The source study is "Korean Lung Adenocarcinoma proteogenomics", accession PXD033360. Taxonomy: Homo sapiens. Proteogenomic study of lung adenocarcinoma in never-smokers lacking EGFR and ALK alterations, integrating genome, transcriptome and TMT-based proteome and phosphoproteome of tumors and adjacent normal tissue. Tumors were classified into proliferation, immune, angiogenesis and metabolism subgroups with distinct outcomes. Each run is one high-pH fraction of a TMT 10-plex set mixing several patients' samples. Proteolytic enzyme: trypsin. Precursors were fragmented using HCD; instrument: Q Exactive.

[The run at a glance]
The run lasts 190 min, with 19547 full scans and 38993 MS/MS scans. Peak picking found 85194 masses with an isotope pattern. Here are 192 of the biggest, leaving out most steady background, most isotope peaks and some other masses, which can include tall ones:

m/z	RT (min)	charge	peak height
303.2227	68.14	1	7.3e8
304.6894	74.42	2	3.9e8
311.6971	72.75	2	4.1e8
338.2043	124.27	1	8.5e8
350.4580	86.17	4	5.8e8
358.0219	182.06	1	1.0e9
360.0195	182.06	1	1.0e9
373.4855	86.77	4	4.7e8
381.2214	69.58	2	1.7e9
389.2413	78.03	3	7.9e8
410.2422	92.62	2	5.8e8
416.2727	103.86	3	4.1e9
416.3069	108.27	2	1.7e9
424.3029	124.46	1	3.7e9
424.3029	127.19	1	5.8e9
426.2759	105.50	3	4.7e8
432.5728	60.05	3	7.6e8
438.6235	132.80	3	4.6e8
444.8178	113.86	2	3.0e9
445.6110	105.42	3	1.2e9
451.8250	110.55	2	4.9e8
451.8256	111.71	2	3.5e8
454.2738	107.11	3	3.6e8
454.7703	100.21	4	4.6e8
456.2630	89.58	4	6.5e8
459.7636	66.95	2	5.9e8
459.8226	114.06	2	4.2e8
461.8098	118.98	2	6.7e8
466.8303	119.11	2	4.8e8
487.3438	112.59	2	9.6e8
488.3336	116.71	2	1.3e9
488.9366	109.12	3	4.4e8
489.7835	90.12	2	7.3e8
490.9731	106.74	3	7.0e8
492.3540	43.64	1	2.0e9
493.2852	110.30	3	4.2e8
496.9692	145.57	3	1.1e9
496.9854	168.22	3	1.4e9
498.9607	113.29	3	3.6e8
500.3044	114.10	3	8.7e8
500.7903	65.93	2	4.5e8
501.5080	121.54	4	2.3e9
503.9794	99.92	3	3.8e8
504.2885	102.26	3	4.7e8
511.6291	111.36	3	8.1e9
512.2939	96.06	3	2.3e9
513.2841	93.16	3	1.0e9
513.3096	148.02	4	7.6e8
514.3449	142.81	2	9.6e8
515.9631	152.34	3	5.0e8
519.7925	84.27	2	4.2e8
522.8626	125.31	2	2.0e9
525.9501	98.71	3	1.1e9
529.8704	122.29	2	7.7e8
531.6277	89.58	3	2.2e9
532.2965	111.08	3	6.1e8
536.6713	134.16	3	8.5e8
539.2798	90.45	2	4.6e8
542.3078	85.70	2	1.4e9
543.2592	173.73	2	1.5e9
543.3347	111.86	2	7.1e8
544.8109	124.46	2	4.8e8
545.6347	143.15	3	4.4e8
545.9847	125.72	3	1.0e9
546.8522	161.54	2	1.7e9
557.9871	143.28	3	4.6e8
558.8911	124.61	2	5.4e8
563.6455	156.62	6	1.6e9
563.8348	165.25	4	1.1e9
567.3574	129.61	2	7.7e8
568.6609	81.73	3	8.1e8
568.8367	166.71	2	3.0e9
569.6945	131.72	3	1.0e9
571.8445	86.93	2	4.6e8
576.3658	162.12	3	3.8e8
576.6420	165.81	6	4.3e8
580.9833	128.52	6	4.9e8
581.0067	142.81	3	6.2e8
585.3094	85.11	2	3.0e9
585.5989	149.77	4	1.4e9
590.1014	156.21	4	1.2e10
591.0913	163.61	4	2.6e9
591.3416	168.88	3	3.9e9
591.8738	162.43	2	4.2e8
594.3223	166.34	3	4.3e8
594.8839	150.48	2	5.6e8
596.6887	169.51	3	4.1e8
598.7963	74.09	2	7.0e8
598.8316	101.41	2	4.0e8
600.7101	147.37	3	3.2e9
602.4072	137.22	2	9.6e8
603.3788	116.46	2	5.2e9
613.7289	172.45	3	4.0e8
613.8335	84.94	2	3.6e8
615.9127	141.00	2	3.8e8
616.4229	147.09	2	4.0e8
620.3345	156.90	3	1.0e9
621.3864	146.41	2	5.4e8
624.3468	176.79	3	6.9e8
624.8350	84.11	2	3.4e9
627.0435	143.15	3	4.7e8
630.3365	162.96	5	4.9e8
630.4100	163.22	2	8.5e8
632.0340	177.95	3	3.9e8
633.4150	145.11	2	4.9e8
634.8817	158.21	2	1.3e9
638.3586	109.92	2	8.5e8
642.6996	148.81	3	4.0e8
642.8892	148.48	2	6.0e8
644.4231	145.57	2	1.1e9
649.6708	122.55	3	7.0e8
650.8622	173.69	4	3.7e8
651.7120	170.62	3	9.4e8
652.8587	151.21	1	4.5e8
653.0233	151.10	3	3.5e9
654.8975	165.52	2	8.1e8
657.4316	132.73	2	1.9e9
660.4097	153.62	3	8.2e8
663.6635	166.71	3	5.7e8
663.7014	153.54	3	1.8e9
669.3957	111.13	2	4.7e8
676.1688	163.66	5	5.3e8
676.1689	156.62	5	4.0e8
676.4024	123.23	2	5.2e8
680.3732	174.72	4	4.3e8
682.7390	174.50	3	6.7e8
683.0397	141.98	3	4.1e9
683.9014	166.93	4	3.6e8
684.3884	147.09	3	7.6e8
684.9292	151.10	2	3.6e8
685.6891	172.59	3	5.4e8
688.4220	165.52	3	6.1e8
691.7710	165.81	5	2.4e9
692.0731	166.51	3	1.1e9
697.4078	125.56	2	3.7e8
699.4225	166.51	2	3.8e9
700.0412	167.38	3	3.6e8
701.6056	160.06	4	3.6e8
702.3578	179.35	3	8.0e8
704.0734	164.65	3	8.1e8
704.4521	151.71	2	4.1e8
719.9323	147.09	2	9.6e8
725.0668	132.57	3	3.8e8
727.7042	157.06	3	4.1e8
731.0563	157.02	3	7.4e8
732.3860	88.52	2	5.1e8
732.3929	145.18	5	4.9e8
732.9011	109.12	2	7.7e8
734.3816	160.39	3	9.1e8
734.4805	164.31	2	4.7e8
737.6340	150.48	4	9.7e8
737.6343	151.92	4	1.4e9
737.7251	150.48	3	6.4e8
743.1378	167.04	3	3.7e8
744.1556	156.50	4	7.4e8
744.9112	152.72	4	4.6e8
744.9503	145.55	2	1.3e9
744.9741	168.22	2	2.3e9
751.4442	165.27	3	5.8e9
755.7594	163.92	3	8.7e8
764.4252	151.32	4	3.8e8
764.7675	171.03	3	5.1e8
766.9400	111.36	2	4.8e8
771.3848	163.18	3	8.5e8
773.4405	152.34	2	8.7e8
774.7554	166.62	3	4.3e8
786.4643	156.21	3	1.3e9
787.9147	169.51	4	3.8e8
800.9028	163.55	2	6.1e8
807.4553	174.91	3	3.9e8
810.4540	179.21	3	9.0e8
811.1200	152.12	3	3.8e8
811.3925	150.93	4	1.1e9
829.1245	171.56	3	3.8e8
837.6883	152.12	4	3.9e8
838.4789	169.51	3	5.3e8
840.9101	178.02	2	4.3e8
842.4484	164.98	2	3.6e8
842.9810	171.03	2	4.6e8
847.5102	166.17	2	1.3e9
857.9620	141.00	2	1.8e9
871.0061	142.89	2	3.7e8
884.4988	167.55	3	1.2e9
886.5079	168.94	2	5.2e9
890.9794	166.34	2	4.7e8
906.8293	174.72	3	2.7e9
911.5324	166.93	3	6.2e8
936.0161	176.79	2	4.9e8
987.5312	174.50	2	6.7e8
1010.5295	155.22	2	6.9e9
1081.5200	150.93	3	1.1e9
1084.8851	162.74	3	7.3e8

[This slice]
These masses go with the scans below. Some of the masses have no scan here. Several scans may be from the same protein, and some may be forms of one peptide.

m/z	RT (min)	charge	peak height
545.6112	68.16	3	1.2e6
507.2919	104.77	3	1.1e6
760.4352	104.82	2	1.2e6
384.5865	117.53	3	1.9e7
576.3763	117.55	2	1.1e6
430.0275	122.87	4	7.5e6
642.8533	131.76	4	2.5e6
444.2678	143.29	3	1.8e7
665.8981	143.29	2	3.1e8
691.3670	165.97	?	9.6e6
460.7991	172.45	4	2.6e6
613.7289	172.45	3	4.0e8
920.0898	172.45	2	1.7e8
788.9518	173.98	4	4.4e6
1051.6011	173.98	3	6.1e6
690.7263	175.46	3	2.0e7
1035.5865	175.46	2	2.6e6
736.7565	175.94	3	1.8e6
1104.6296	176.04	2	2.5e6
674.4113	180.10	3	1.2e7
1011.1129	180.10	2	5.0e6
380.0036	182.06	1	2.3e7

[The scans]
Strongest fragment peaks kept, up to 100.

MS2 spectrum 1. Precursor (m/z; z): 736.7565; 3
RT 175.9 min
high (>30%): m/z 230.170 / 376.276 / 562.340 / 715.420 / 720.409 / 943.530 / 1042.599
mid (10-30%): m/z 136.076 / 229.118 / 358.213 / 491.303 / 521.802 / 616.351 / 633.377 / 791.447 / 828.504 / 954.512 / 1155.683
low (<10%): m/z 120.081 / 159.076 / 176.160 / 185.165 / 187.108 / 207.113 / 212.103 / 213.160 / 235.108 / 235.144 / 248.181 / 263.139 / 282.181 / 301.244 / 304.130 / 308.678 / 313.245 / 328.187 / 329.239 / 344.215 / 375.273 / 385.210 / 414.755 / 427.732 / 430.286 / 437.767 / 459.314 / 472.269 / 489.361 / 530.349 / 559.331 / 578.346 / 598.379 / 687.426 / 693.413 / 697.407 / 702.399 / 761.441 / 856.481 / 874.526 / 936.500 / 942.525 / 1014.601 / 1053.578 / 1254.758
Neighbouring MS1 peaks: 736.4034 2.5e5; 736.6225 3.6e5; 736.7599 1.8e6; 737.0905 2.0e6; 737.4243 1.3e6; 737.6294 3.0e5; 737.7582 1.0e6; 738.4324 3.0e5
Identified fragments: 376.276 is y1 +K[TMT6plex], 491.303 is y2 +D, 562.340 is y3 +A, 633.377 is y4 +A, 720.409 is y5 +S, 791.447 is y6 +A, 954.512 is y7 +Y, 1053.578 is y8 +V, 329.239 is b1 +[TMT6plex]-V, 430.286 is b2 +T, 559.331 is b3 +E, 616.351 is b4 +G, 715.420 is b5 +V, 828.504 is b6 +L, 943.530 is b7 +D, 1042.599 is b8 +V, 1155.683 is b9 +I, 1254.758 is b10 +V, 308.678 is y4-NH3^2, 702.399 is y5-H2O, 936.500 is y7-H2O, 697.407 is b5-H2O, 301.244 is a1, 687.426 is a5, 1014.601 is a8, 159.076 is int. AS, 185.165 is int. VL-CO, 207.113 is int. YA-CO, 213.160 is int. VL, 229.118 is int. LD, 235.108 is int. YA, 235.144 is int. VY-CO, 263.139 is int. VY, 328.187 is int. VLD, 385.210 is int. GVLD, 136.076 is immonium Y, 230.170 is intact tag
Proposed sequence: [TMT6plex]-VTEGVLDVIVYASAADK[TMT6plex]
Confidence: 99%
From: RNA-binding protein 47 (RBM47, A0AV96)

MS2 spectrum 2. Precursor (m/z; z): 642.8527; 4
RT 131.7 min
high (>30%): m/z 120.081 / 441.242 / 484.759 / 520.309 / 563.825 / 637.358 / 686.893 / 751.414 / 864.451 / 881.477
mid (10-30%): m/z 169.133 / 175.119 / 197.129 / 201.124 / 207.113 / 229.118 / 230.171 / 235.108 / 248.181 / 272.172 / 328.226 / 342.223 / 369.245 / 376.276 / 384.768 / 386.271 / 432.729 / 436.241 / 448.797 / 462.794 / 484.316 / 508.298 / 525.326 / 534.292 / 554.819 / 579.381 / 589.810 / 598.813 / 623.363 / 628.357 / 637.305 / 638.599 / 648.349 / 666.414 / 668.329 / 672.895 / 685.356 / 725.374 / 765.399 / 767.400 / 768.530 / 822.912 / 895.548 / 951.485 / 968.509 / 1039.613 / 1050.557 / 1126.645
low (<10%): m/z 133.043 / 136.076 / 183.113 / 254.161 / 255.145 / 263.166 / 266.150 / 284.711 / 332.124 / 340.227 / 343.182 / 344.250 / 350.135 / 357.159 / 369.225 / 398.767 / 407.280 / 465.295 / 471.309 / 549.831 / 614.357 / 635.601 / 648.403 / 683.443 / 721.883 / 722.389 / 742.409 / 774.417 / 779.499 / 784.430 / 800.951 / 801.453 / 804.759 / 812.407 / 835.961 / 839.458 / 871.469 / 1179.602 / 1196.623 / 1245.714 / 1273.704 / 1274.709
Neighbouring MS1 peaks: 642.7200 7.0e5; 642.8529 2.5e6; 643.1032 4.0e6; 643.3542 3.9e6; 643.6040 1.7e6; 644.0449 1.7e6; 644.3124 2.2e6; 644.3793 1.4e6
Identified fragments: 175.119 is y1 +R, 272.172 is y2 +P, 525.326 is y4 +PR, 263.166 is y4^2, 685.356 is y5 +C[Carbamidomethyl], 343.182 is y5^2, 784.430 is y6 +V, 881.477 is y7 +P, 441.242 is y7^2, 968.509 is y8 +S, 484.759 is y8^2, 534.292 is y9^2 +V, 1196.623 is y10 +E, 598.813 is y10^2, 648.349 is y11^2 +V, 721.883 is y12^2 +F, 765.399 is y13^2 +S, 822.912 is y14^2 +D, 386.271 is b1 +[TMT6plex]-R, 683.443 is b4 +PLS, 342.223 is b4^2, 398.767 is b5^2 +I, 462.794 is b6^2 +Q, 1039.613 is b7 +D, 520.309 is b7^2, 1126.645 is b8 +S, 563.825 is b8^2, 1273.704 is b9 +F, 637.358 is b9^2, 686.893 is b10^2 +V, 751.414 is b11^2 +E, 800.951 is b12^2 +V, 254.161 is y2-H2O, 255.145 is y2-NH3, 508.298 is y4-NH3, 668.329 is y5-NH3, 767.400 is y6-NH3, 864.451 is y7-NH3, 432.729 is y7-NH3^2, 951.485 is y8-NH3, 1050.557 is y9-NH3, 1179.602 is y10-NH3, 589.810 is y10-H2O^2, 579.381 is b3-NH3, 666.414 is b4-NH3, 779.499 is b5-NH3, 554.819 is b8-H2O^2, 628.357 is b9-H2O^2, 742.409 is b11-H2O^2, 1245.714 is a9, 638.599 is p-NH3^4, 169.133 is int. PV-CO, 183.113 is int. LS-H2O, 197.129 is int. PV, 201.124 is int. LS, 207.113 is int. SF-CO, 229.118 is int. VE, 235.108 is int. SF, 332.124 is int. DSF-H2O, 350.135 is int. DSF, 357.159 is int. PVC[Carbamidomethyl], 120.081 is immonium F, 133.043 is immonium C(cam), 230.171 is intact tag, 722.389 is y12^2+i, 801.453 is b12^2+i, 1274.709 is b9+i
Proposed sequence: [TMT6plex]-RPLSIQDSFVEVSPVC[Carbamidomethyl]PRPR
Confidence: 99%
From: Semaphorin-4B (SEMA4B, Q9NPR2)

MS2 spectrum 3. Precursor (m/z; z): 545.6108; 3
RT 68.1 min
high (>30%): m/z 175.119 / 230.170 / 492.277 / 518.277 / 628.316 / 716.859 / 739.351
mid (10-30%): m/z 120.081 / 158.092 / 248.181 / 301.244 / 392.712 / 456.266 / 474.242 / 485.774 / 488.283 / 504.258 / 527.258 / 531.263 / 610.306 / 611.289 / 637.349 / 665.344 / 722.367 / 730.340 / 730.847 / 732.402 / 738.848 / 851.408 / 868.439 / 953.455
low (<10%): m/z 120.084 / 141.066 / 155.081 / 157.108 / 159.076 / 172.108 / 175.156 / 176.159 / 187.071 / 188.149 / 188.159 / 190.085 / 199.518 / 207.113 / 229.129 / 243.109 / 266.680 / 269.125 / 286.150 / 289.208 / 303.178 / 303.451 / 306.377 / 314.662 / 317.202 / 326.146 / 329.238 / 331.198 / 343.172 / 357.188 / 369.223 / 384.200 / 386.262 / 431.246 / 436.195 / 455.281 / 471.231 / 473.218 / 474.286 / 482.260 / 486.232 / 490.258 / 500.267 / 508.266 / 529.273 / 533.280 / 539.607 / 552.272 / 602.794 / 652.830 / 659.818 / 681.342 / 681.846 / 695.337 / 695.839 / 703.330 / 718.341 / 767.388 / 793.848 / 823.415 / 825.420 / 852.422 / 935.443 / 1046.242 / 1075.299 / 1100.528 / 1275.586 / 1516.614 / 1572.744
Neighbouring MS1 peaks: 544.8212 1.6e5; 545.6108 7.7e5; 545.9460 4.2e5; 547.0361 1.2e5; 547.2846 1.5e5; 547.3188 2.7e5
Identified fragments: 175.119 is y1 +R, 303.178 is y3 +GA, 474.242 is y6 +GGG, 531.263 is y7 +G, 628.316 is y8 +P, 314.662 is y8^2, 392.712 is y9^2 +R, 602.794 is y13^2, 659.818 is y14^2 +N, 317.202 is b1 +[TMT6plex]-S, 431.246 is b2 +N, 518.277 is b3 +S, 665.344 is b4 +F, 722.367 is b5 +G, 851.408 is b6 +E, 504.258 is b7^2 +R, 695.337 is b13^2, 157.108 is y1-H2O, 158.092 is y1-NH3, 229.129 is y2-NH3, 286.150 is y3-NH3, 343.172 is y4-NH3, 611.289 is y8-NH3, 767.388 is y9-NH3, 384.200 is y9-NH3^2, 953.455 is y11-NH3, 1100.528 is y12-NH3, 500.267 is b3-H2O, 289.208 is a1, 637.349 is a4, 823.415 is a6, 539.607 is p-H2O^3, 155.081 is int. PG, 159.076 is int. GE-CO, 187.071 is int. GE, 243.109 is int. GGGA, 269.125 is int. PGGG, 326.146 is int. PGGGG, 120.081 is immonium F, 230.170 is intact tag
Proposed sequence: [TMT6plex]-SNSFGERPGGGGGAR
Confidence: 99%
From: BAR/IMD domain-containing adapter protein 2-like 2 (BAIAP2L2, Q6UXY1)

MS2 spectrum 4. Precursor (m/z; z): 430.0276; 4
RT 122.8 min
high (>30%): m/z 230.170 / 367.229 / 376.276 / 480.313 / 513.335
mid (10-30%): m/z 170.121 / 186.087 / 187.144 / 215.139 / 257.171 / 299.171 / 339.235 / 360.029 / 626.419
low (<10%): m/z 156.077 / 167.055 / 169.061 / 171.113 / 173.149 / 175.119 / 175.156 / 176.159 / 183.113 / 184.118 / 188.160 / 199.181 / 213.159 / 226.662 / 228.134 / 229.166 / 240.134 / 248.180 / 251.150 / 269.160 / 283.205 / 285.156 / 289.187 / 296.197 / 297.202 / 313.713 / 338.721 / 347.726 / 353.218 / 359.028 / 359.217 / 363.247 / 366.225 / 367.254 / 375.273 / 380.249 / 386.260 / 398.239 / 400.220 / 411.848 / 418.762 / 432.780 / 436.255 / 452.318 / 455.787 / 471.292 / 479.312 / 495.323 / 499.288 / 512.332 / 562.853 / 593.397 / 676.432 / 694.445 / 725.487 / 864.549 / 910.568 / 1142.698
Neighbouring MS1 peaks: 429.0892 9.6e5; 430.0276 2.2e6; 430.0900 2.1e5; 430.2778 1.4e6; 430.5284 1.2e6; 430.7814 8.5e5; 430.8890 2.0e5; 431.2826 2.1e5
Identified fragments: 376.276 is y1 +K[TMT6plex], 513.335 is y2 +H, 257.171 is y2^2, 626.419 is y3 +I, 313.713 is y3^2, 725.487 is y4 +V, 363.247 is y4^2, 910.568 is y6 +GQ, 455.787 is y6^2, 512.332 is y7^2 +L, 562.853 is y8^2 +T, 367.229 is b1 +[TMT6plex]-H, 184.118 is b1^2, 480.313 is b2 +I, 593.397 is b3 +I, 297.202 is b3^2, 694.445 is b4 +T, 347.726 is b4^2, 864.549 is b6 +LG, 432.780 is b6^2, 495.323 is y2-H2O, 418.762 is y5-NH3^2, 676.432 is b4-H2O, 338.721 is b4-H2O^2, 339.235 is a1, 452.318 is a2, 171.113 is int. LG, 186.087 is int. GQ, 187.144 is int. IT-CO, 213.159 is int. VI, 215.139 is int. IT, 228.134 is int. QV, 251.150 is int. IH, 285.156 is int. GQV, 299.171 is int. LGQ, 398.239 is int. LGQV, 400.220 is int. TLGQ, 230.170 is intact tag
Proposed sequence: [TMT6plex]-HIITLGQVIHK[TMT6plex]
Confidence: 99%
From: Mixed lineage kinase domain-like protein (MLKL, Q8NB16)

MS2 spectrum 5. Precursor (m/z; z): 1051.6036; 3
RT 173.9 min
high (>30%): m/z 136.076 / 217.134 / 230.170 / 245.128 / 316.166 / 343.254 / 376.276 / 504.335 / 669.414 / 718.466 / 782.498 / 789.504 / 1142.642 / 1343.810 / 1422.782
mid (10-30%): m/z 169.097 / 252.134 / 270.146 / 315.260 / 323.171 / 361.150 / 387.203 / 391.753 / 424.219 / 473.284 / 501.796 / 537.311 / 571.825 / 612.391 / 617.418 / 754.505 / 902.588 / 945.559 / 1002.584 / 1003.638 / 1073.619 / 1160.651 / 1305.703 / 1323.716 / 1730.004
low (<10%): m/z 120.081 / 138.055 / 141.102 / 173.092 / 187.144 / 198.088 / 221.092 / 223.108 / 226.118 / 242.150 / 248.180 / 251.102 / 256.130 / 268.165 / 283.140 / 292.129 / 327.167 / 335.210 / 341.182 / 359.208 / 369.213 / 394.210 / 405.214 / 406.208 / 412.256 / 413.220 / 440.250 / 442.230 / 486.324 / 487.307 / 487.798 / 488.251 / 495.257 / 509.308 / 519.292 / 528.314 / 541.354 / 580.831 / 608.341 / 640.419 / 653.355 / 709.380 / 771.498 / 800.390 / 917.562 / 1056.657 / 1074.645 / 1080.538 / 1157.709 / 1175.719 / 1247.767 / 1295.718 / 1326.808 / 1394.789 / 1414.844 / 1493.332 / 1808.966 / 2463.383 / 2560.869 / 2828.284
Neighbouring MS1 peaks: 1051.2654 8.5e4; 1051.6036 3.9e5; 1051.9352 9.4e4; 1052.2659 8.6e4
Identified fragments: 376.276 is y1 +K[TMT6plex], 504.335 is y2 +Q, 617.418 is y3 +L, 718.466 is y4 +T, 789.504 is y5 +A, 902.588 is y6 +I, 1003.638 is y7 +T, 1175.719 is y9 +TA, 1343.810 is y11 +PA, 1414.844 is y12 +A, 1730.004 is y15 +PFA, 343.254 is b1 +[TMT6plex]-I, 541.354 is b3 +PT, 612.391 is b4 +A, 669.414 is b5 +G, 782.498 is b6 +I, 945.559 is b7 +Y, 1002.584 is b8 +G, 1073.619 is b9 +A, 1160.651 is b10 +S, 1323.716 is b11 +Y, 1422.782 is b12 +V, 1808.966 is b16, 486.324 is y2-H2O, 487.307 is y2-NH3, 771.498 is y5-H2O, 1056.657 is y8-H2O, 1157.709 is y9-H2O, 1142.642 is b10-H2O, 1305.703 is b11-H2O, 315.260 is a1, 754.505 is a6, 917.562 is a7, 1295.718 is a11, 1394.789 is a12, 141.102 is int. AP-CO, 169.097 is int. AP, 173.092 is int. TA, 217.134 is int. PF-CO, 221.092 is int. YG, 223.108 is int. SY-CO, 242.150 is int. LQ, 245.128 is int. PF, 251.102 is int. SY, 252.134 is int. PTA-H2O, 270.146 is int. PTA, 292.129 is int. YGA, 316.166 is int. PFA, 327.167 is int. PTAG, 341.182 is int. APAT, 387.203 is int. PFAA, 405.214 is int. AGIY, 440.250 is int. PTAGI, 442.230 is int. PATAT, 120.081 is immonium F, 136.076 is immonium Y, 230.170 is intact tag
Proposed sequence: [TMT6plex]-IPTAGIYGASYVPFAAPATATIATLQK[TMT6plex] as its M+1 isotope
Confidence: 99%
From: RNA-binding protein 47 (RBM47, A0AV96)

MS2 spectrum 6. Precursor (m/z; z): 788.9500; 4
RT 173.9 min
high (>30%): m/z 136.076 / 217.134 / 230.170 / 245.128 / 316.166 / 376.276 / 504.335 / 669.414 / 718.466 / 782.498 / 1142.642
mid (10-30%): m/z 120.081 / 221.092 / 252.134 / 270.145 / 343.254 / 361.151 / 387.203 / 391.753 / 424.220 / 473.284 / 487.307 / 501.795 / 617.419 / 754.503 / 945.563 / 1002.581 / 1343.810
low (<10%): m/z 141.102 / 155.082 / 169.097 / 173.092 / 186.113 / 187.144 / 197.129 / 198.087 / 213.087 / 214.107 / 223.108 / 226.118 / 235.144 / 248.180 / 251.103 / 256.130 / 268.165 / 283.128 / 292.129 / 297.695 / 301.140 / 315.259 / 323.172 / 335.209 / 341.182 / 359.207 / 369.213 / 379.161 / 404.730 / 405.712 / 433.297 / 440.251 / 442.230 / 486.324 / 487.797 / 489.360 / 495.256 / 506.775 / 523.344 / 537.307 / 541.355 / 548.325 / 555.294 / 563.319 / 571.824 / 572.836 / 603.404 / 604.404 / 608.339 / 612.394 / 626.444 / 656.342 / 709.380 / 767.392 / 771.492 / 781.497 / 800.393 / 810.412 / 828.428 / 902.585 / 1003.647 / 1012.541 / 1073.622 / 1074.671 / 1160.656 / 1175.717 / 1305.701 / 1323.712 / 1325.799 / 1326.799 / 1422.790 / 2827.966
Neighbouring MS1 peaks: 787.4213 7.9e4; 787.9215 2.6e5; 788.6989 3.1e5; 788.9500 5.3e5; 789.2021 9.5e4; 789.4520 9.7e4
Identified fragments: 376.276 is y1 +K[TMT6plex], 504.335 is y2 +Q, 617.419 is y3 +L, 718.466 is y4 +T, 902.585 is y6 +IA, 1074.671 is y8 +AT, 1175.717 is y9 +T, 1343.810 is y11 +PA, 343.254 is b1 +[TMT6plex]-I, 541.355 is b3 +PT, 612.394 is b4 +A, 669.414 is b5 +G, 782.498 is b6 +I, 945.563 is b7 +Y, 1002.581 is b8 +G, 1073.622 is b9 +A, 1160.656 is b10 +S, 1323.712 is b11 +Y, 1422.790 is b12 +V, 486.324 is y2-H2O, 487.307 is y2-NH3, 771.492 is y5-H2O, 1325.799 is y11-H2O, 523.344 is b3-H2O, 1142.642 is b10-H2O, 1305.701 is b11-H2O, 315.259 is a1, 754.503 is a6, 141.102 is int. AP-CO, 155.082 is int. TA-H2O, 169.097 is int. AP, 173.092 is int. TA, 197.129 is int. VP, 217.134 is int. PF-CO, 221.092 is int. YG, 223.108 is int. SY-CO, 245.128 is int. PF, 251.103 is int. SY, 252.134 is int. PTA-H2O, 270.145 is int. PTA, 292.129 is int. YGA, 316.166 is int. PFA, 341.182 is int. APAT, 379.161 is int. YGAS, 387.203 is int. PFAA, 440.251 is int. PTAGI, 442.230 is int. PATAT, 555.294 is int. PFAAPA, 120.081 is immonium F, 136.076 is immonium Y, 230.170 is intact tag, 1326.799 is y11-H2O+i
Proposed sequence: [TMT6plex]-IPTAGIYGASYVPFAAPATATIATLQK[TMT6plex] as its M+1 isotope
Confidence: 99%
From: RNA-binding protein 47 (RBM47, A0AV96)

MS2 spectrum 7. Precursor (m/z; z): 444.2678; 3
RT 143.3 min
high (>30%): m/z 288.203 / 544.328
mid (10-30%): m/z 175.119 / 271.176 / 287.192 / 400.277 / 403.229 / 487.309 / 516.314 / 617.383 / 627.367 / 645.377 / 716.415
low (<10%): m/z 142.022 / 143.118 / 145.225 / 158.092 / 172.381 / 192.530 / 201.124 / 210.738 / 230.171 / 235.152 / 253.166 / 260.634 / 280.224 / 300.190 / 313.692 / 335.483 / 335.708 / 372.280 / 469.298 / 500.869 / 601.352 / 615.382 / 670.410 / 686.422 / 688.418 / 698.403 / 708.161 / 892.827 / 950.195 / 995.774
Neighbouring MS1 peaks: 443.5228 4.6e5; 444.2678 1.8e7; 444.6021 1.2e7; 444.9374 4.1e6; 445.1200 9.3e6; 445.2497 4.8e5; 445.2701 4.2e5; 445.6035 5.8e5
Identified fragments: 175.119 is y1 +R, 288.203 is y2 +L, 403.229 is y3 +D, 516.314 is y4 +L, 615.382 is y5 +V, 686.422 is y6 +A, 287.192 is b1 +[TMT6plex]-G, 400.277 is b2 +L, 487.309 is b3 +S, 544.328 is b4 +G, 645.377 is b5 +T, 716.415 is b6 +A, 158.092 is y1-NH3, 271.176 is y2-NH3, 469.298 is b3-H2O, 627.367 is b5-H2O, 698.403 is b6-H2O, 372.280 is a2, 617.383 is a5, 688.418 is a6, 201.124 is int. LS, 230.171 is intact tag
Proposed sequence: [TMT6plex]-GLSGTAVLDLR
Confidence: 99%
From: Aminopeptidase B (RNPEP, Q9H4A4)

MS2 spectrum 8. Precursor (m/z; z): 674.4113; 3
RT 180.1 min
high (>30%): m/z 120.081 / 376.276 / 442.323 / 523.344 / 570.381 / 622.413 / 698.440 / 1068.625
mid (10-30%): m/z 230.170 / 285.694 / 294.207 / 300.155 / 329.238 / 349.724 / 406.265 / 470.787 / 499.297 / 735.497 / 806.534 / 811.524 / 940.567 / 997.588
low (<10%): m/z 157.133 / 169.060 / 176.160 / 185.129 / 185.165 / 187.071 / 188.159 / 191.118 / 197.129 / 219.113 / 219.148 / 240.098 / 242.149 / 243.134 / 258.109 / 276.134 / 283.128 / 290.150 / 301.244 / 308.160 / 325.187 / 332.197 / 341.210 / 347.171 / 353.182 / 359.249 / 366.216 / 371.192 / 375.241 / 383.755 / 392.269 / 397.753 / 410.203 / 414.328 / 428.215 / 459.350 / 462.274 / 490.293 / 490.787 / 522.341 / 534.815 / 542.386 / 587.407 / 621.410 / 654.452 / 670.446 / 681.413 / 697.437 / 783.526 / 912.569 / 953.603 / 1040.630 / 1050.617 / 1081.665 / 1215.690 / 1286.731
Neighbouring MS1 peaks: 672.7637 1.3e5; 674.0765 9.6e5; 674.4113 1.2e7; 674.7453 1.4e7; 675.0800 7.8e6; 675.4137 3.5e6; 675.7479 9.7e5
Identified fragments: 376.276 is y1 +K[TMT6plex], 523.344 is y2 +F, 622.413 is y3 +V, 735.497 is y4 +L, 806.534 is y5 +A, 953.603 is y6 +F, 1081.665 is y8 +GA, 329.238 is b1 +[TMT6plex]-V, 442.323 is b2 +I, 570.381 is b3 +Q, 698.440 is b4 +Q, 811.524 is b5 +L, 940.567 is b6 +E, 997.588 is b7 +G, 1068.625 is b8 +A, 1215.690 is b9 +F, 1286.731 is b10 +A, 359.249 is y1-NH3, 681.413 is b4-NH3, 1050.617 is b8-H2O, 301.244 is a1, 414.328 is a2, 542.386 is a3, 670.446 is a4, 783.526 is a5, 912.569 is a6, 1040.630 is a8, 157.133 is int. AL-CO, 169.060 is int. EG-H2O, 185.129 is int. AL, 187.071 is int. EG, 191.118 is int. AF-CO, 219.113 is int. AF, 240.098 is int. EGA-H2O, 242.149 is int. IQ, 243.134 is int. LE, 258.109 is int. EGA, 276.134 is int. GAF, 290.150 is int. AFA, 300.155 is int. LEG, 332.197 is int. FAL, 347.171 is int. GAFA, 353.182 is int. QLE-H2O, 371.192 is int. QLE, 428.215 is int. QLEG, 120.081 is immonium F, 230.170 is intact tag
Proposed sequence: [TMT6plex]-VIQQLEGAFALVFK[TMT6plex]
Confidence: 99%
From: Glutamine--fructose-6-phosphate aminotransferase [isomerizing] 1 (GFPT1, Q06210) (or a close relative)

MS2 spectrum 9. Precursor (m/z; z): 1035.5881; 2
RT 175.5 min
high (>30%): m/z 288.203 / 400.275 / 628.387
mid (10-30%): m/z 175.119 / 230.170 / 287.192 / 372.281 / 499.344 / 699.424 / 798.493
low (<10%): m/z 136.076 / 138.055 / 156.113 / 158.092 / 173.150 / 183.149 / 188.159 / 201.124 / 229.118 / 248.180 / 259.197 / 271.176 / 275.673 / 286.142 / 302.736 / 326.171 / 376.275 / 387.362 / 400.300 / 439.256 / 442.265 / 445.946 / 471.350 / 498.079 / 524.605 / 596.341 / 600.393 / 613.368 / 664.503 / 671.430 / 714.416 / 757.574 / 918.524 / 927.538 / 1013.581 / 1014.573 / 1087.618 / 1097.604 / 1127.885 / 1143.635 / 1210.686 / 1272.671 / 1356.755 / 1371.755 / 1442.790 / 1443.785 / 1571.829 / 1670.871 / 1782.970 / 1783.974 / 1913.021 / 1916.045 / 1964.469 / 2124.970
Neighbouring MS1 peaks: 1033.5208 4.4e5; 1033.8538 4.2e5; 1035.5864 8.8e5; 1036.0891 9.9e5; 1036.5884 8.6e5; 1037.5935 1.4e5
Identified fragments: 175.119 is y1 +R, 288.203 is y2 +I, 613.368 is y5 +PLD, 714.416 is y6 +T, 1143.635 is y10, 1272.671 is y11 +E, 1371.755 is y12 +V, 1442.790 is y13 +A, 1571.829 is y14 +E, 1783.974 is y16 +LV, 287.192 is b1 +[TMT6plex]-G, 400.275 is b2 +L, 499.344 is b3 +V, 628.387 is b4 +E, 699.424 is b5 +A, 798.493 is b6 +V, 927.538 is b7 +E, 1014.573 is b8 +S, 1356.755 is b11 +TLQ, 1782.970 is b15, 158.092 is y1-NH3, 271.176 is y2-NH3, 596.341 is y5-NH3, 1097.604 is b9-H2O, 1210.686 is b10-H2O, 259.197 is a1, 372.281 is a2, 471.350 is a3, 600.393 is a4, 671.430 is a5, 201.124 is int. VE-CO, 229.118 is int. VE, 326.171 is int. PLD, 439.256 is int. PLDI, 230.170 is intact tag
Proposed sequence: [TMT6plex]-GLVEAVESTLQTPLDIR
Confidence: 99%
From: Tripartite motif-containing protein 14 (TRIM14, Q14142)

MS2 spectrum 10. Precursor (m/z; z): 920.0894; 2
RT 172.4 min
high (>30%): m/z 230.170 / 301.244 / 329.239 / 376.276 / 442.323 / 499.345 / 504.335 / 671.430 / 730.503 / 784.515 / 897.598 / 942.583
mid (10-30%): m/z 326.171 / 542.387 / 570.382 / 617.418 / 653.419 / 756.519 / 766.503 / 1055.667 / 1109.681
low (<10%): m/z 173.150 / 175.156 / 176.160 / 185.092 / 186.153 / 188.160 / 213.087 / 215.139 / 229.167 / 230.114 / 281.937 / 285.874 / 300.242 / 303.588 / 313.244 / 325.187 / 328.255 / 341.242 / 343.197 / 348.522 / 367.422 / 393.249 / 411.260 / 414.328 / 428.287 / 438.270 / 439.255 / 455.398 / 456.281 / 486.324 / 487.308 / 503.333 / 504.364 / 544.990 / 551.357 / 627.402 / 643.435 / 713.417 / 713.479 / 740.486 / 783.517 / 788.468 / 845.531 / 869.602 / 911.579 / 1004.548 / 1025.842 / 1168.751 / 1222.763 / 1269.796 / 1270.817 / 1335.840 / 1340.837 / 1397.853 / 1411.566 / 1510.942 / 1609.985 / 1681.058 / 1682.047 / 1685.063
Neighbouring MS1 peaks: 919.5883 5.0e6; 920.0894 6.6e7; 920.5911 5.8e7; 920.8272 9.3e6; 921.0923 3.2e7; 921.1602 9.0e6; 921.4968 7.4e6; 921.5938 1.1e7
Identified fragments: 376.276 is y1 +K[TMT6plex], 504.335 is y2 +Q, 617.418 is y3 +I, 730.503 is y4 +L, 845.531 is y5 +D, 942.583 is y6 +P, 1055.667 is y7 +L, 1168.751 is y8 +L, 1269.796 is y9 +T, 1340.837 is y10 +A, 1397.853 is y11 +G, 1510.942 is y12 +L, 329.239 is b1 +[TMT6plex]-V, 442.323 is b2 +L, 499.345 is b3 +G, 570.382 is b4 +A, 671.430 is b5 +T, 784.515 is b6 +L, 897.598 is b7 +L, 1109.681 is b9 +PD, 1222.763 is b10 +L, 1335.840 is b11 +I, 486.324 is y2-H2O, 487.308 is y2-NH3, 713.479 is y4-NH3, 653.419 is b5-H2O, 766.503 is b6-H2O, 301.244 is a1, 414.328 is a2, 542.387 is a4, 643.435 is a5, 756.519 is a6, 869.602 is a7, 911.579 is p-NH3^2, 185.092 is int. PD-CO, 213.087 is int. PD, 215.139 is int. TL, 230.114 is int. GAT, 326.171 is int. LPD, 343.197 is int. LGAT, 439.255 is int. LLPD, 230.170 is intact tag
Proposed sequence: [TMT6plex]-VLGATLLPDLIQK[TMT6plex]
Confidence: 99%
From: Puromycin-sensitive aminopeptidase (NPEPPS, P55786)

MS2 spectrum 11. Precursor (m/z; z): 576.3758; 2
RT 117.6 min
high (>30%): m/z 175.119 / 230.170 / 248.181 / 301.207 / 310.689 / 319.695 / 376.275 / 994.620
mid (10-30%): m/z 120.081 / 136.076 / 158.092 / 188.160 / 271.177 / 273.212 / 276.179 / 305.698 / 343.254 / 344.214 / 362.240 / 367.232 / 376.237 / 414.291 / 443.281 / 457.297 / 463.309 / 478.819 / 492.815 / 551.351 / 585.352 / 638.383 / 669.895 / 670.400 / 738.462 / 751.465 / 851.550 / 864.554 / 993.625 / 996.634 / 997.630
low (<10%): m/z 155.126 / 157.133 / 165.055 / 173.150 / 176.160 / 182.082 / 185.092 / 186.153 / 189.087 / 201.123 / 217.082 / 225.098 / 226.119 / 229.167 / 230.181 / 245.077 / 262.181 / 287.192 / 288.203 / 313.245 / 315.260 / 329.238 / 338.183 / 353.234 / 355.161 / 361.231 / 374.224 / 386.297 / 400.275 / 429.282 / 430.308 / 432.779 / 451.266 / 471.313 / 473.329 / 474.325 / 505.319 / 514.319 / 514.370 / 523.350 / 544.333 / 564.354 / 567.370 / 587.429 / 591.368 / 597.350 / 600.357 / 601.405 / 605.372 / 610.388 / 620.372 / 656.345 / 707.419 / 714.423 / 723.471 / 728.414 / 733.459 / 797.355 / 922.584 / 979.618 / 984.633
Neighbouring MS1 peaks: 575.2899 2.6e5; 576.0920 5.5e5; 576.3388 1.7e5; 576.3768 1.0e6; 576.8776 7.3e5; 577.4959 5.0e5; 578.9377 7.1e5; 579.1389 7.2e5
Identified fragments: 175.119 is y1 +R, 288.203 is y2 +L, 514.370 is y4 +LL, 601.405 is y5 +S, 738.462 is y6 +H, 851.550 is y7 +L, 301.207 is b1 +[TMT6plex]-A, 414.291 is b2 +L, 551.351 is b3 +H, 638.383 is b4 +S, 319.695 is b4^2, 751.465 is b5 +L, 376.237 is b5^2, 864.554 is b6 +L, 432.779 is b6^2, 158.092 is y1-NH3, 271.177 is y2-NH3, 620.372 is b4-H2O, 310.689 is b4-H2O^2, 733.459 is b5-H2O, 367.232 is b5-H2O^2, 273.212 is a1, 386.297 is a2, 523.350 is a3, 610.388 is a4, 723.471 is a5, 567.370 is p-H2O^2, 338.183 is int. LHS, 451.266 is int. LHSL, 230.170 is intact tag
Proposed sequence: [TMT6plex]-ALHSLLLR
Confidence: 99%
From: Platelet-activating factor acetylhydrolase IB subunit alpha1 (PAFAH1B3, Q15102)

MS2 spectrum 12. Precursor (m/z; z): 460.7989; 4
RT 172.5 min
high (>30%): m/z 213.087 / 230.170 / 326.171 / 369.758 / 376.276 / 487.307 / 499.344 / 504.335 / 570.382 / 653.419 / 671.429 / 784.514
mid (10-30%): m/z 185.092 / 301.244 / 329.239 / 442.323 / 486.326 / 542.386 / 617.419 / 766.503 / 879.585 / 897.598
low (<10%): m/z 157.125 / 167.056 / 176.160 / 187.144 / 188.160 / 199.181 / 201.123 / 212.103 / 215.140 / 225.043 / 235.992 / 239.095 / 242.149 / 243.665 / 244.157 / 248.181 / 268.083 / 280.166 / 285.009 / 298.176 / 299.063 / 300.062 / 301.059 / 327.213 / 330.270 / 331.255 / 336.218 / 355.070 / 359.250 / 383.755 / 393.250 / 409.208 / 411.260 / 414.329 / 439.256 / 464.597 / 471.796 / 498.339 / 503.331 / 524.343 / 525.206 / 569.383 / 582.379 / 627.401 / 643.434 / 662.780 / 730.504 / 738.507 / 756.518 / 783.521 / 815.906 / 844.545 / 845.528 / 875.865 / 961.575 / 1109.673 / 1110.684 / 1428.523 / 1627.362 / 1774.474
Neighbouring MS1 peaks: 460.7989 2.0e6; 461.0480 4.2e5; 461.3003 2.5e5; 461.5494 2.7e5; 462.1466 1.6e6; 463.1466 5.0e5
Identified fragments: 376.276 is y1 +K[TMT6plex], 504.335 is y2 +Q, 617.419 is y3 +I, 730.504 is y4 +L, 845.528 is y5 +D, 471.796 is y6^2 +P, 329.239 is b1 +[TMT6plex]-V, 442.323 is b2 +L, 499.344 is b3 +G, 570.382 is b4 +A, 671.429 is b5 +T, 784.514 is b6 +L, 897.598 is b7 +L, 1109.673 is b9 +PD, 359.250 is y1-NH3, 486.326 is y2-H2O, 487.307 is y2-NH3, 244.157 is y2-NH3^2, 653.419 is b5-H2O, 766.503 is b6-H2O, 879.585 is b7-H2O, 301.244 is a1, 414.329 is a2, 542.386 is a4, 643.434 is a5, 756.518 is a6, 185.092 is int. PD-CO, 187.144 is int. TL-CO, 213.087 is int. PD, 215.140 is int. TL, 242.149 is int. IQ, 326.171 is int. LPD, 439.256 is int. LLPD, 230.170 is intact tag, 1110.684 is b9+i
Proposed sequence: [TMT6plex]-VLGATLLPDLIQK[TMT6plex] as its M+1 isotope
Confidence: 99%
From: Puromycin-sensitive aminopeptidase (NPEPPS, P55786)

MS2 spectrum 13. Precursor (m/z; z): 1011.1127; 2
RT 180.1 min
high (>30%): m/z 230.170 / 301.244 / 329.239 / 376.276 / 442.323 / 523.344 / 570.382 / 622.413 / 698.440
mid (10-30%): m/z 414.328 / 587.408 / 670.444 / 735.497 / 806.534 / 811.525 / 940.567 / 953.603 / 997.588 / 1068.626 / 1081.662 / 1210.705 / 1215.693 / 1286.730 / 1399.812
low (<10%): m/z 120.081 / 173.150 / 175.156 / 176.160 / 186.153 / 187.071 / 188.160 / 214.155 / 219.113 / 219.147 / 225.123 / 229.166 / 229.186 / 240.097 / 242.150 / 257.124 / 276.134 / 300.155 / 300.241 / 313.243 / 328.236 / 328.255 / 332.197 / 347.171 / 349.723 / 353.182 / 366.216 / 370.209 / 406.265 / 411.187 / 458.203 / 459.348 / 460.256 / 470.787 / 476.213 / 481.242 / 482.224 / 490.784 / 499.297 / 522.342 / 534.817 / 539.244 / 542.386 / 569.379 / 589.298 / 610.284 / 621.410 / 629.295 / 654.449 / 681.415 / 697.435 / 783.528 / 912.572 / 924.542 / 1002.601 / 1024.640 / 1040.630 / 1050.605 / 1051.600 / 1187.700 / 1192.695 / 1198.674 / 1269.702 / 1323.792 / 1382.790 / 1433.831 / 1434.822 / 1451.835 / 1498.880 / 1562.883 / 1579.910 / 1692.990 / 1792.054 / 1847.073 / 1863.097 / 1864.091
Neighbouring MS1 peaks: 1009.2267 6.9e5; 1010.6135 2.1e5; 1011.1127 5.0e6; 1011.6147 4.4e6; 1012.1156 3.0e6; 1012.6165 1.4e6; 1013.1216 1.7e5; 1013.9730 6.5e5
The same neutral mass as scan 8, in a different charge state and at about the same time. Shared peaks include that scan's b10, y1, y2, y3, y4, y5, y6 and y8.
Identified fragments: 376.276 is y1 +K[TMT6plex], 523.344 is y2 +F, 622.413 is y3 +V, 735.497 is y4 +L, 806.534 is y5 +A, 953.603 is y6 +F, 1024.640 is y7 +A, 1081.662 is y8 +G, 1210.705 is y9 +E, 1323.792 is y10 +L, 1451.835 is y11 +Q, 1579.910 is y12 +Q, 1692.990 is y13 +I, 329.239 is b1 +[TMT6plex]-V, 442.323 is b2 +I, 570.382 is b3 +Q, 698.440 is b4 +Q, 811.525 is b5 +L, 940.567 is b6 +E, 997.588 is b7 +G, 1068.626 is b8 +A, 1215.693 is b9 +F, 1286.730 is b10 +A, 1399.812 is b11 +L, 1498.880 is b12 +V, 1192.695 is y9-H2O, 1433.831 is y11-H2O, 1434.822 is y11-NH3, 1562.883 is y12-NH3, 681.415 is b4-NH3, 1050.605 is b8-H2O, 1051.600 is b8-NH3, 1198.674 is b9-NH3, 1269.702 is b10-NH3, 1382.790 is b11-NH3, 301.244 is a1, 414.328 is a2, 542.386 is a3, 670.444 is a4, 783.528 is a5, 912.572 is a6, 1040.630 is a8, 1187.700 is a9, 1002.601 is p-NH3^2, 187.071 is int. EG, 214.155 is int. IQ-CO, 219.113 is int. AF, 242.150 is int. IQ, 257.124 is int. QQ, 276.134 is int. GAF, 300.155 is int. LEG, 332.197 is int. FAL, 347.171 is int. GAFA, 370.209 is int. IQQ, 120.081 is immonium F, 230.170 is intact tag
Proposed sequence: [TMT6plex]-VIQQLEGAFALVFK[TMT6plex]
Confidence: 99%
From: Glutamine--fructose-6-phosphate aminotransferase [isomerizing] 1 (GFPT1, Q06210) (or a close relative)

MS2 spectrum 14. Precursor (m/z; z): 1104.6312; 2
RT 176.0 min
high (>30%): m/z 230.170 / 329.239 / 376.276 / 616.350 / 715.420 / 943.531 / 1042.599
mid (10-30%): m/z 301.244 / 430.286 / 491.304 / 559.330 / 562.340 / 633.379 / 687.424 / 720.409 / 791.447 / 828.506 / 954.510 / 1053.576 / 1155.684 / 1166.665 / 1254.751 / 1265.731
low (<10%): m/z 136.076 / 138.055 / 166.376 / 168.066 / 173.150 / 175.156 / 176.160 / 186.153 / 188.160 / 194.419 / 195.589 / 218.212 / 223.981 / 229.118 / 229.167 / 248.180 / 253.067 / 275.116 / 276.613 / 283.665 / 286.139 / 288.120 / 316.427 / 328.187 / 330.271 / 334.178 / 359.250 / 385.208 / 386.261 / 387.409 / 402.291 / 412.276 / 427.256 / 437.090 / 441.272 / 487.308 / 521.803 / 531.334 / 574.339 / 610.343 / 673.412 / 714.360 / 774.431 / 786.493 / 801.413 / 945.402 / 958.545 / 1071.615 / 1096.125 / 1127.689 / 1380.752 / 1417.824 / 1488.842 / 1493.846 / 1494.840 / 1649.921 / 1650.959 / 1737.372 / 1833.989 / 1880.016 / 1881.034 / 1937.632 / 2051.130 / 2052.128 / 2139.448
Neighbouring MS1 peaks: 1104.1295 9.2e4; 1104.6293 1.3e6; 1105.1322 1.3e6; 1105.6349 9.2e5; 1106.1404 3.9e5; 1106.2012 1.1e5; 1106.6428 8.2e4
The same neutral mass as scan 1, in a different charge state and at about the same time. The peaks in common include scan 1's y1, y2, y3, y4, y5, y6, y7 and y8.
Identified fragments: 376.276 is y1 +K[TMT6plex], 491.304 is y2 +D, 562.340 is y3 +A, 633.379 is y4 +A, 720.409 is y5 +S, 791.447 is y6 +A, 954.510 is y7 +Y, 1053.576 is y8 +V, 1166.665 is y9 +I, 1265.731 is y10 +V, 1380.752 is y11 +D, 1493.846 is y12 +L, 1649.921 is y14 +GV, 1880.016 is y16 +TE, 329.239 is b1 +[TMT6plex]-V, 430.286 is b2 +T, 559.330 is b3 +E, 616.350 is b4 +G, 715.420 is b5 +V, 828.506 is b6 +L, 943.531 is b7 +D, 1042.599 is b8 +V, 1155.684 is b9 +I, 1254.751 is b10 +V, 1417.824 is b11 +Y, 1488.842 is b12 +A, 359.250 is y1-NH3, 412.276 is b2-H2O, 301.244 is a1, 402.291 is a2, 531.334 is a3, 687.424 is a5, 1127.689 is a9, 1096.125 is p-NH3^2, 229.118 is int. LD, 286.139 is int. EGV, 288.120 is int. TEG, 328.187 is int. VLD, 334.178 is int. VYA, 385.208 is int. GVLD, 427.256 is int. VLDV, 441.272 is int. LDVI, 136.076 is immonium Y, 230.170 is intact tag, 1494.840 is y12+i, 1881.034 is y16+i
Proposed sequence: [TMT6plex]-VTEGVLDVIVYASAADK[TMT6plex]
Confidence: 99%
From: RNA-binding protein 47 (RBM47, A0AV96)

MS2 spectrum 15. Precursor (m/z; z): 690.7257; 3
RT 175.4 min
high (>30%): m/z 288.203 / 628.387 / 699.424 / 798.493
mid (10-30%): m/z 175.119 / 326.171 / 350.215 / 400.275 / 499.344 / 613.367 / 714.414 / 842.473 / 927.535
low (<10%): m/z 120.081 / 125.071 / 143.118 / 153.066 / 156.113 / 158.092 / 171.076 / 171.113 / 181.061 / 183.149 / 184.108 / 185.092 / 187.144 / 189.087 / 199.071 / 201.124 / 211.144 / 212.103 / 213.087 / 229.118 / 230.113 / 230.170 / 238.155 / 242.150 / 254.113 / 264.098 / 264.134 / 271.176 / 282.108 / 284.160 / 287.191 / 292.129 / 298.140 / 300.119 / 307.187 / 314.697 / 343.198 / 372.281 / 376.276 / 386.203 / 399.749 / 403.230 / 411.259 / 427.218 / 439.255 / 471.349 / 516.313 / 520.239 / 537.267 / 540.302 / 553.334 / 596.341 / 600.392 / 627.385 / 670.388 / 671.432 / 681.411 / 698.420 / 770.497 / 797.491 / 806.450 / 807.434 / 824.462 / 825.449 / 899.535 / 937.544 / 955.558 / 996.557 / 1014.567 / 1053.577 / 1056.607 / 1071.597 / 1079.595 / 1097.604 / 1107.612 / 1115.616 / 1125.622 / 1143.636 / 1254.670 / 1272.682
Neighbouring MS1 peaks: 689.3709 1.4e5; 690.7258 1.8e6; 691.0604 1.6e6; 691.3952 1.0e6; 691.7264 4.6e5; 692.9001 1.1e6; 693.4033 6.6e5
Same neutral mass as scan 9, at another charge and at about the same time. The peaks in common include that scan's b7, b8, y1, y2, y5, y6, y10 and y11.
Identified fragments: 175.119 is y1 +R, 288.203 is y2 +I, 403.230 is y3 +D, 516.313 is y4 +L, 613.367 is y5 +P, 307.187 is y5^2, 714.414 is y6 +T, 842.473 is y7 +Q, 955.558 is y8 +L, 1056.607 is y9 +T, 1143.636 is y10 +S, 1272.682 is y11 +E, 287.191 is b1 +[TMT6plex]-G, 400.275 is b2 +L, 499.344 is b3 +V, 628.387 is b4 +E, 699.424 is b5 +A, 798.493 is b6 +V, 927.535 is b7 +E, 1014.567 is b8 +S, 1115.616 is b9 +T, 158.092 is y1-NH3, 271.176 is y2-NH3, 386.203 is y3-NH3, 596.341 is y5-NH3, 824.462 is y7-H2O, 825.449 is y7-NH3, 937.544 is y8-H2O, 1125.622 is y10-H2O, 1254.670 is y11-H2O, 681.411 is b5-H2O, 996.557 is b8-H2O, 1097.604 is b9-H2O, 372.281 is a2, 471.349 is a3, 600.392 is a4, 671.432 is a5, 770.497 is a6, 899.535 is a7, 143.118 is int. AV-CO, 171.076 is int. ST-H2O, 171.113 is int. AV, 183.149 is int. PL-CO, 189.087 is int. ST, 201.124 is int. VE-CO, 211.144 is int. PL, 212.103 is int. QT-H2O, 229.118 is int. VE, 230.113 is int. QT, 242.150 is int. LQ, 326.171 is int. PLD, 343.198 is int. TLQ, 427.218 is int. TPLD, 439.255 is int. PLDI, 230.170 is intact tag
Proposed sequence: [TMT6plex]-GLVEAVESTLQTPLDIR
Confidence: 99%
From: Tripartite motif-containing protein 14 (TRIM14, Q14142)

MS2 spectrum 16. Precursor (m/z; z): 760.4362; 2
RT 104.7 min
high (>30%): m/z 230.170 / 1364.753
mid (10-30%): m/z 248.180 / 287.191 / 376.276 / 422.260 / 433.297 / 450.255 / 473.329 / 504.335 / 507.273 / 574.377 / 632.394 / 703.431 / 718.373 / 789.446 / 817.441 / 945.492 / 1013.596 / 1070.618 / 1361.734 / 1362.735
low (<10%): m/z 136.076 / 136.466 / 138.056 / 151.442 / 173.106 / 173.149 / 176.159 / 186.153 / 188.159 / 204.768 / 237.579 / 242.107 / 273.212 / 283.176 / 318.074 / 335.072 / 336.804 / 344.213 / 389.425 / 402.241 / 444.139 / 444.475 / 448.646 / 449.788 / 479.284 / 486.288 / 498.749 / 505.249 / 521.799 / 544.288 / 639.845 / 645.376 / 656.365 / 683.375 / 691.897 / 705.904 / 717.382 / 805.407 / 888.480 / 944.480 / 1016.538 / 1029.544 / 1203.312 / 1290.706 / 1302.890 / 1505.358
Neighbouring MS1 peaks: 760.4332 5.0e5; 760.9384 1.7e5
Identified fragments: 376.276 is y1 +K[TMT6plex], 433.297 is y2 +G, 504.335 is y3 +A, 632.394 is y5 +GA, 703.431 is y6 +A, 1013.596 is y10, 1070.618 is y11 +G, 287.191 is b1 +[TMT6plex]-G, 450.255 is b2 +Y, 507.273 is b3 +G, 718.373 is b6 +PGG, 817.441 is b7 +V, 888.480 is b8 +A, 945.492 is b9 +G, 1016.538 is b10 +A, 422.260 is a2, 479.284 is a3, 789.446 is a7, 136.076 is immonium Y, 230.170 is intact tag
Proposed sequence: [TMT6plex]-GYGPGGVAGAAGK[TMT6plex]
Confidence: 99%
From: Elastin (ELN, P15502)

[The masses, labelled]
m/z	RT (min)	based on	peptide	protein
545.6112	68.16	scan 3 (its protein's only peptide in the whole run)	[TMT6plex]-SNSFGERPGGGGGAR	BAIAP2L2 (rests on one peptide)
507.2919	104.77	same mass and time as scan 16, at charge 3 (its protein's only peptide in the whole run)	[TMT6plex]-GYGPGGVAGAAGK[TMT6plex]	ELN (rests on one peptide)
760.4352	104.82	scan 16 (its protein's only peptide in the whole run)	[TMT6plex]-GYGPGGVAGAAGK[TMT6plex]	ELN (rests on one peptide)
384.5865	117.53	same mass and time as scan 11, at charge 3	[TMT6plex]-ALHSLLLR	PAFAH1B3
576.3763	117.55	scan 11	[TMT6plex]-ALHSLLLR	PAFAH1B3
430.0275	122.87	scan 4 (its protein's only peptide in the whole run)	[TMT6plex]-HIITLGQVIHK[TMT6plex]	MLKL (rests on one peptide)
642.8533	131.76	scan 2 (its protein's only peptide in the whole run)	[TMT6plex]-RPLSIQDSFVEVSPVC[Carbamidomethyl]PRPR	SEMA4B (rests on one peptide)
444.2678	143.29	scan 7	[TMT6plex]-GLSGTAVLDLR	RNPEP
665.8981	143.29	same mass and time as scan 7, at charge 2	[TMT6plex]-GLSGTAVLDLR	RNPEP
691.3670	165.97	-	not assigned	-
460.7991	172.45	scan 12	[TMT6plex]-VLGATLLPDLIQK[TMT6plex] as its M+1 isotope	NPEPPS
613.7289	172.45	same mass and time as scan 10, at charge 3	[TMT6plex]-VLGATLLPDLIQK[TMT6plex]	NPEPPS
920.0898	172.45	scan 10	[TMT6plex]-VLGATLLPDLIQK[TMT6plex]	NPEPPS
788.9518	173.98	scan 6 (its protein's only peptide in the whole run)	[TMT6plex]-IPTAGIYGASYVPFAAPATATIATLQK[TMT6plex] as its M+1 isotope	RBM47 (rests on one peptide)
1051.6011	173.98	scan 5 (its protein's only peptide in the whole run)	[TMT6plex]-IPTAGIYGASYVPFAAPATATIATLQK[TMT6plex] as its M+1 isotope	RBM47 (rests on one peptide)
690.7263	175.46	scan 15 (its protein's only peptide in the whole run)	[TMT6plex]-GLVEAVESTLQTPLDIR	TRIM14 (rests on one peptide)
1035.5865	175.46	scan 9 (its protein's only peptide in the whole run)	[TMT6plex]-GLVEAVESTLQTPLDIR	TRIM14 (rests on one peptide)
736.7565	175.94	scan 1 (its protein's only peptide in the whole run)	[TMT6plex]-VTEGVLDVIVYASAADK[TMT6plex]	RBM47 (rests on one peptide)
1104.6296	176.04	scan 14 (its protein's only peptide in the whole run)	[TMT6plex]-VTEGVLDVIVYASAADK[TMT6plex]	RBM47 (rests on one peptide)
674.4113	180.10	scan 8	[TMT6plex]-VIQQLEGAFALVFK[TMT6plex]	GFPT1 (or a close relative)
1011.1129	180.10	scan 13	[TMT6plex]-VIQQLEGAFALVFK[TMT6plex]	GFPT1 (or a close relative)
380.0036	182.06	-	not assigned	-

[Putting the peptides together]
- Scans 1, 5, 6 and 14: 2 peptides of RNA-binding protein 47 (RBM47, A0AV96). These scans cover residues 174-190 and 531-557 of its 593 residues.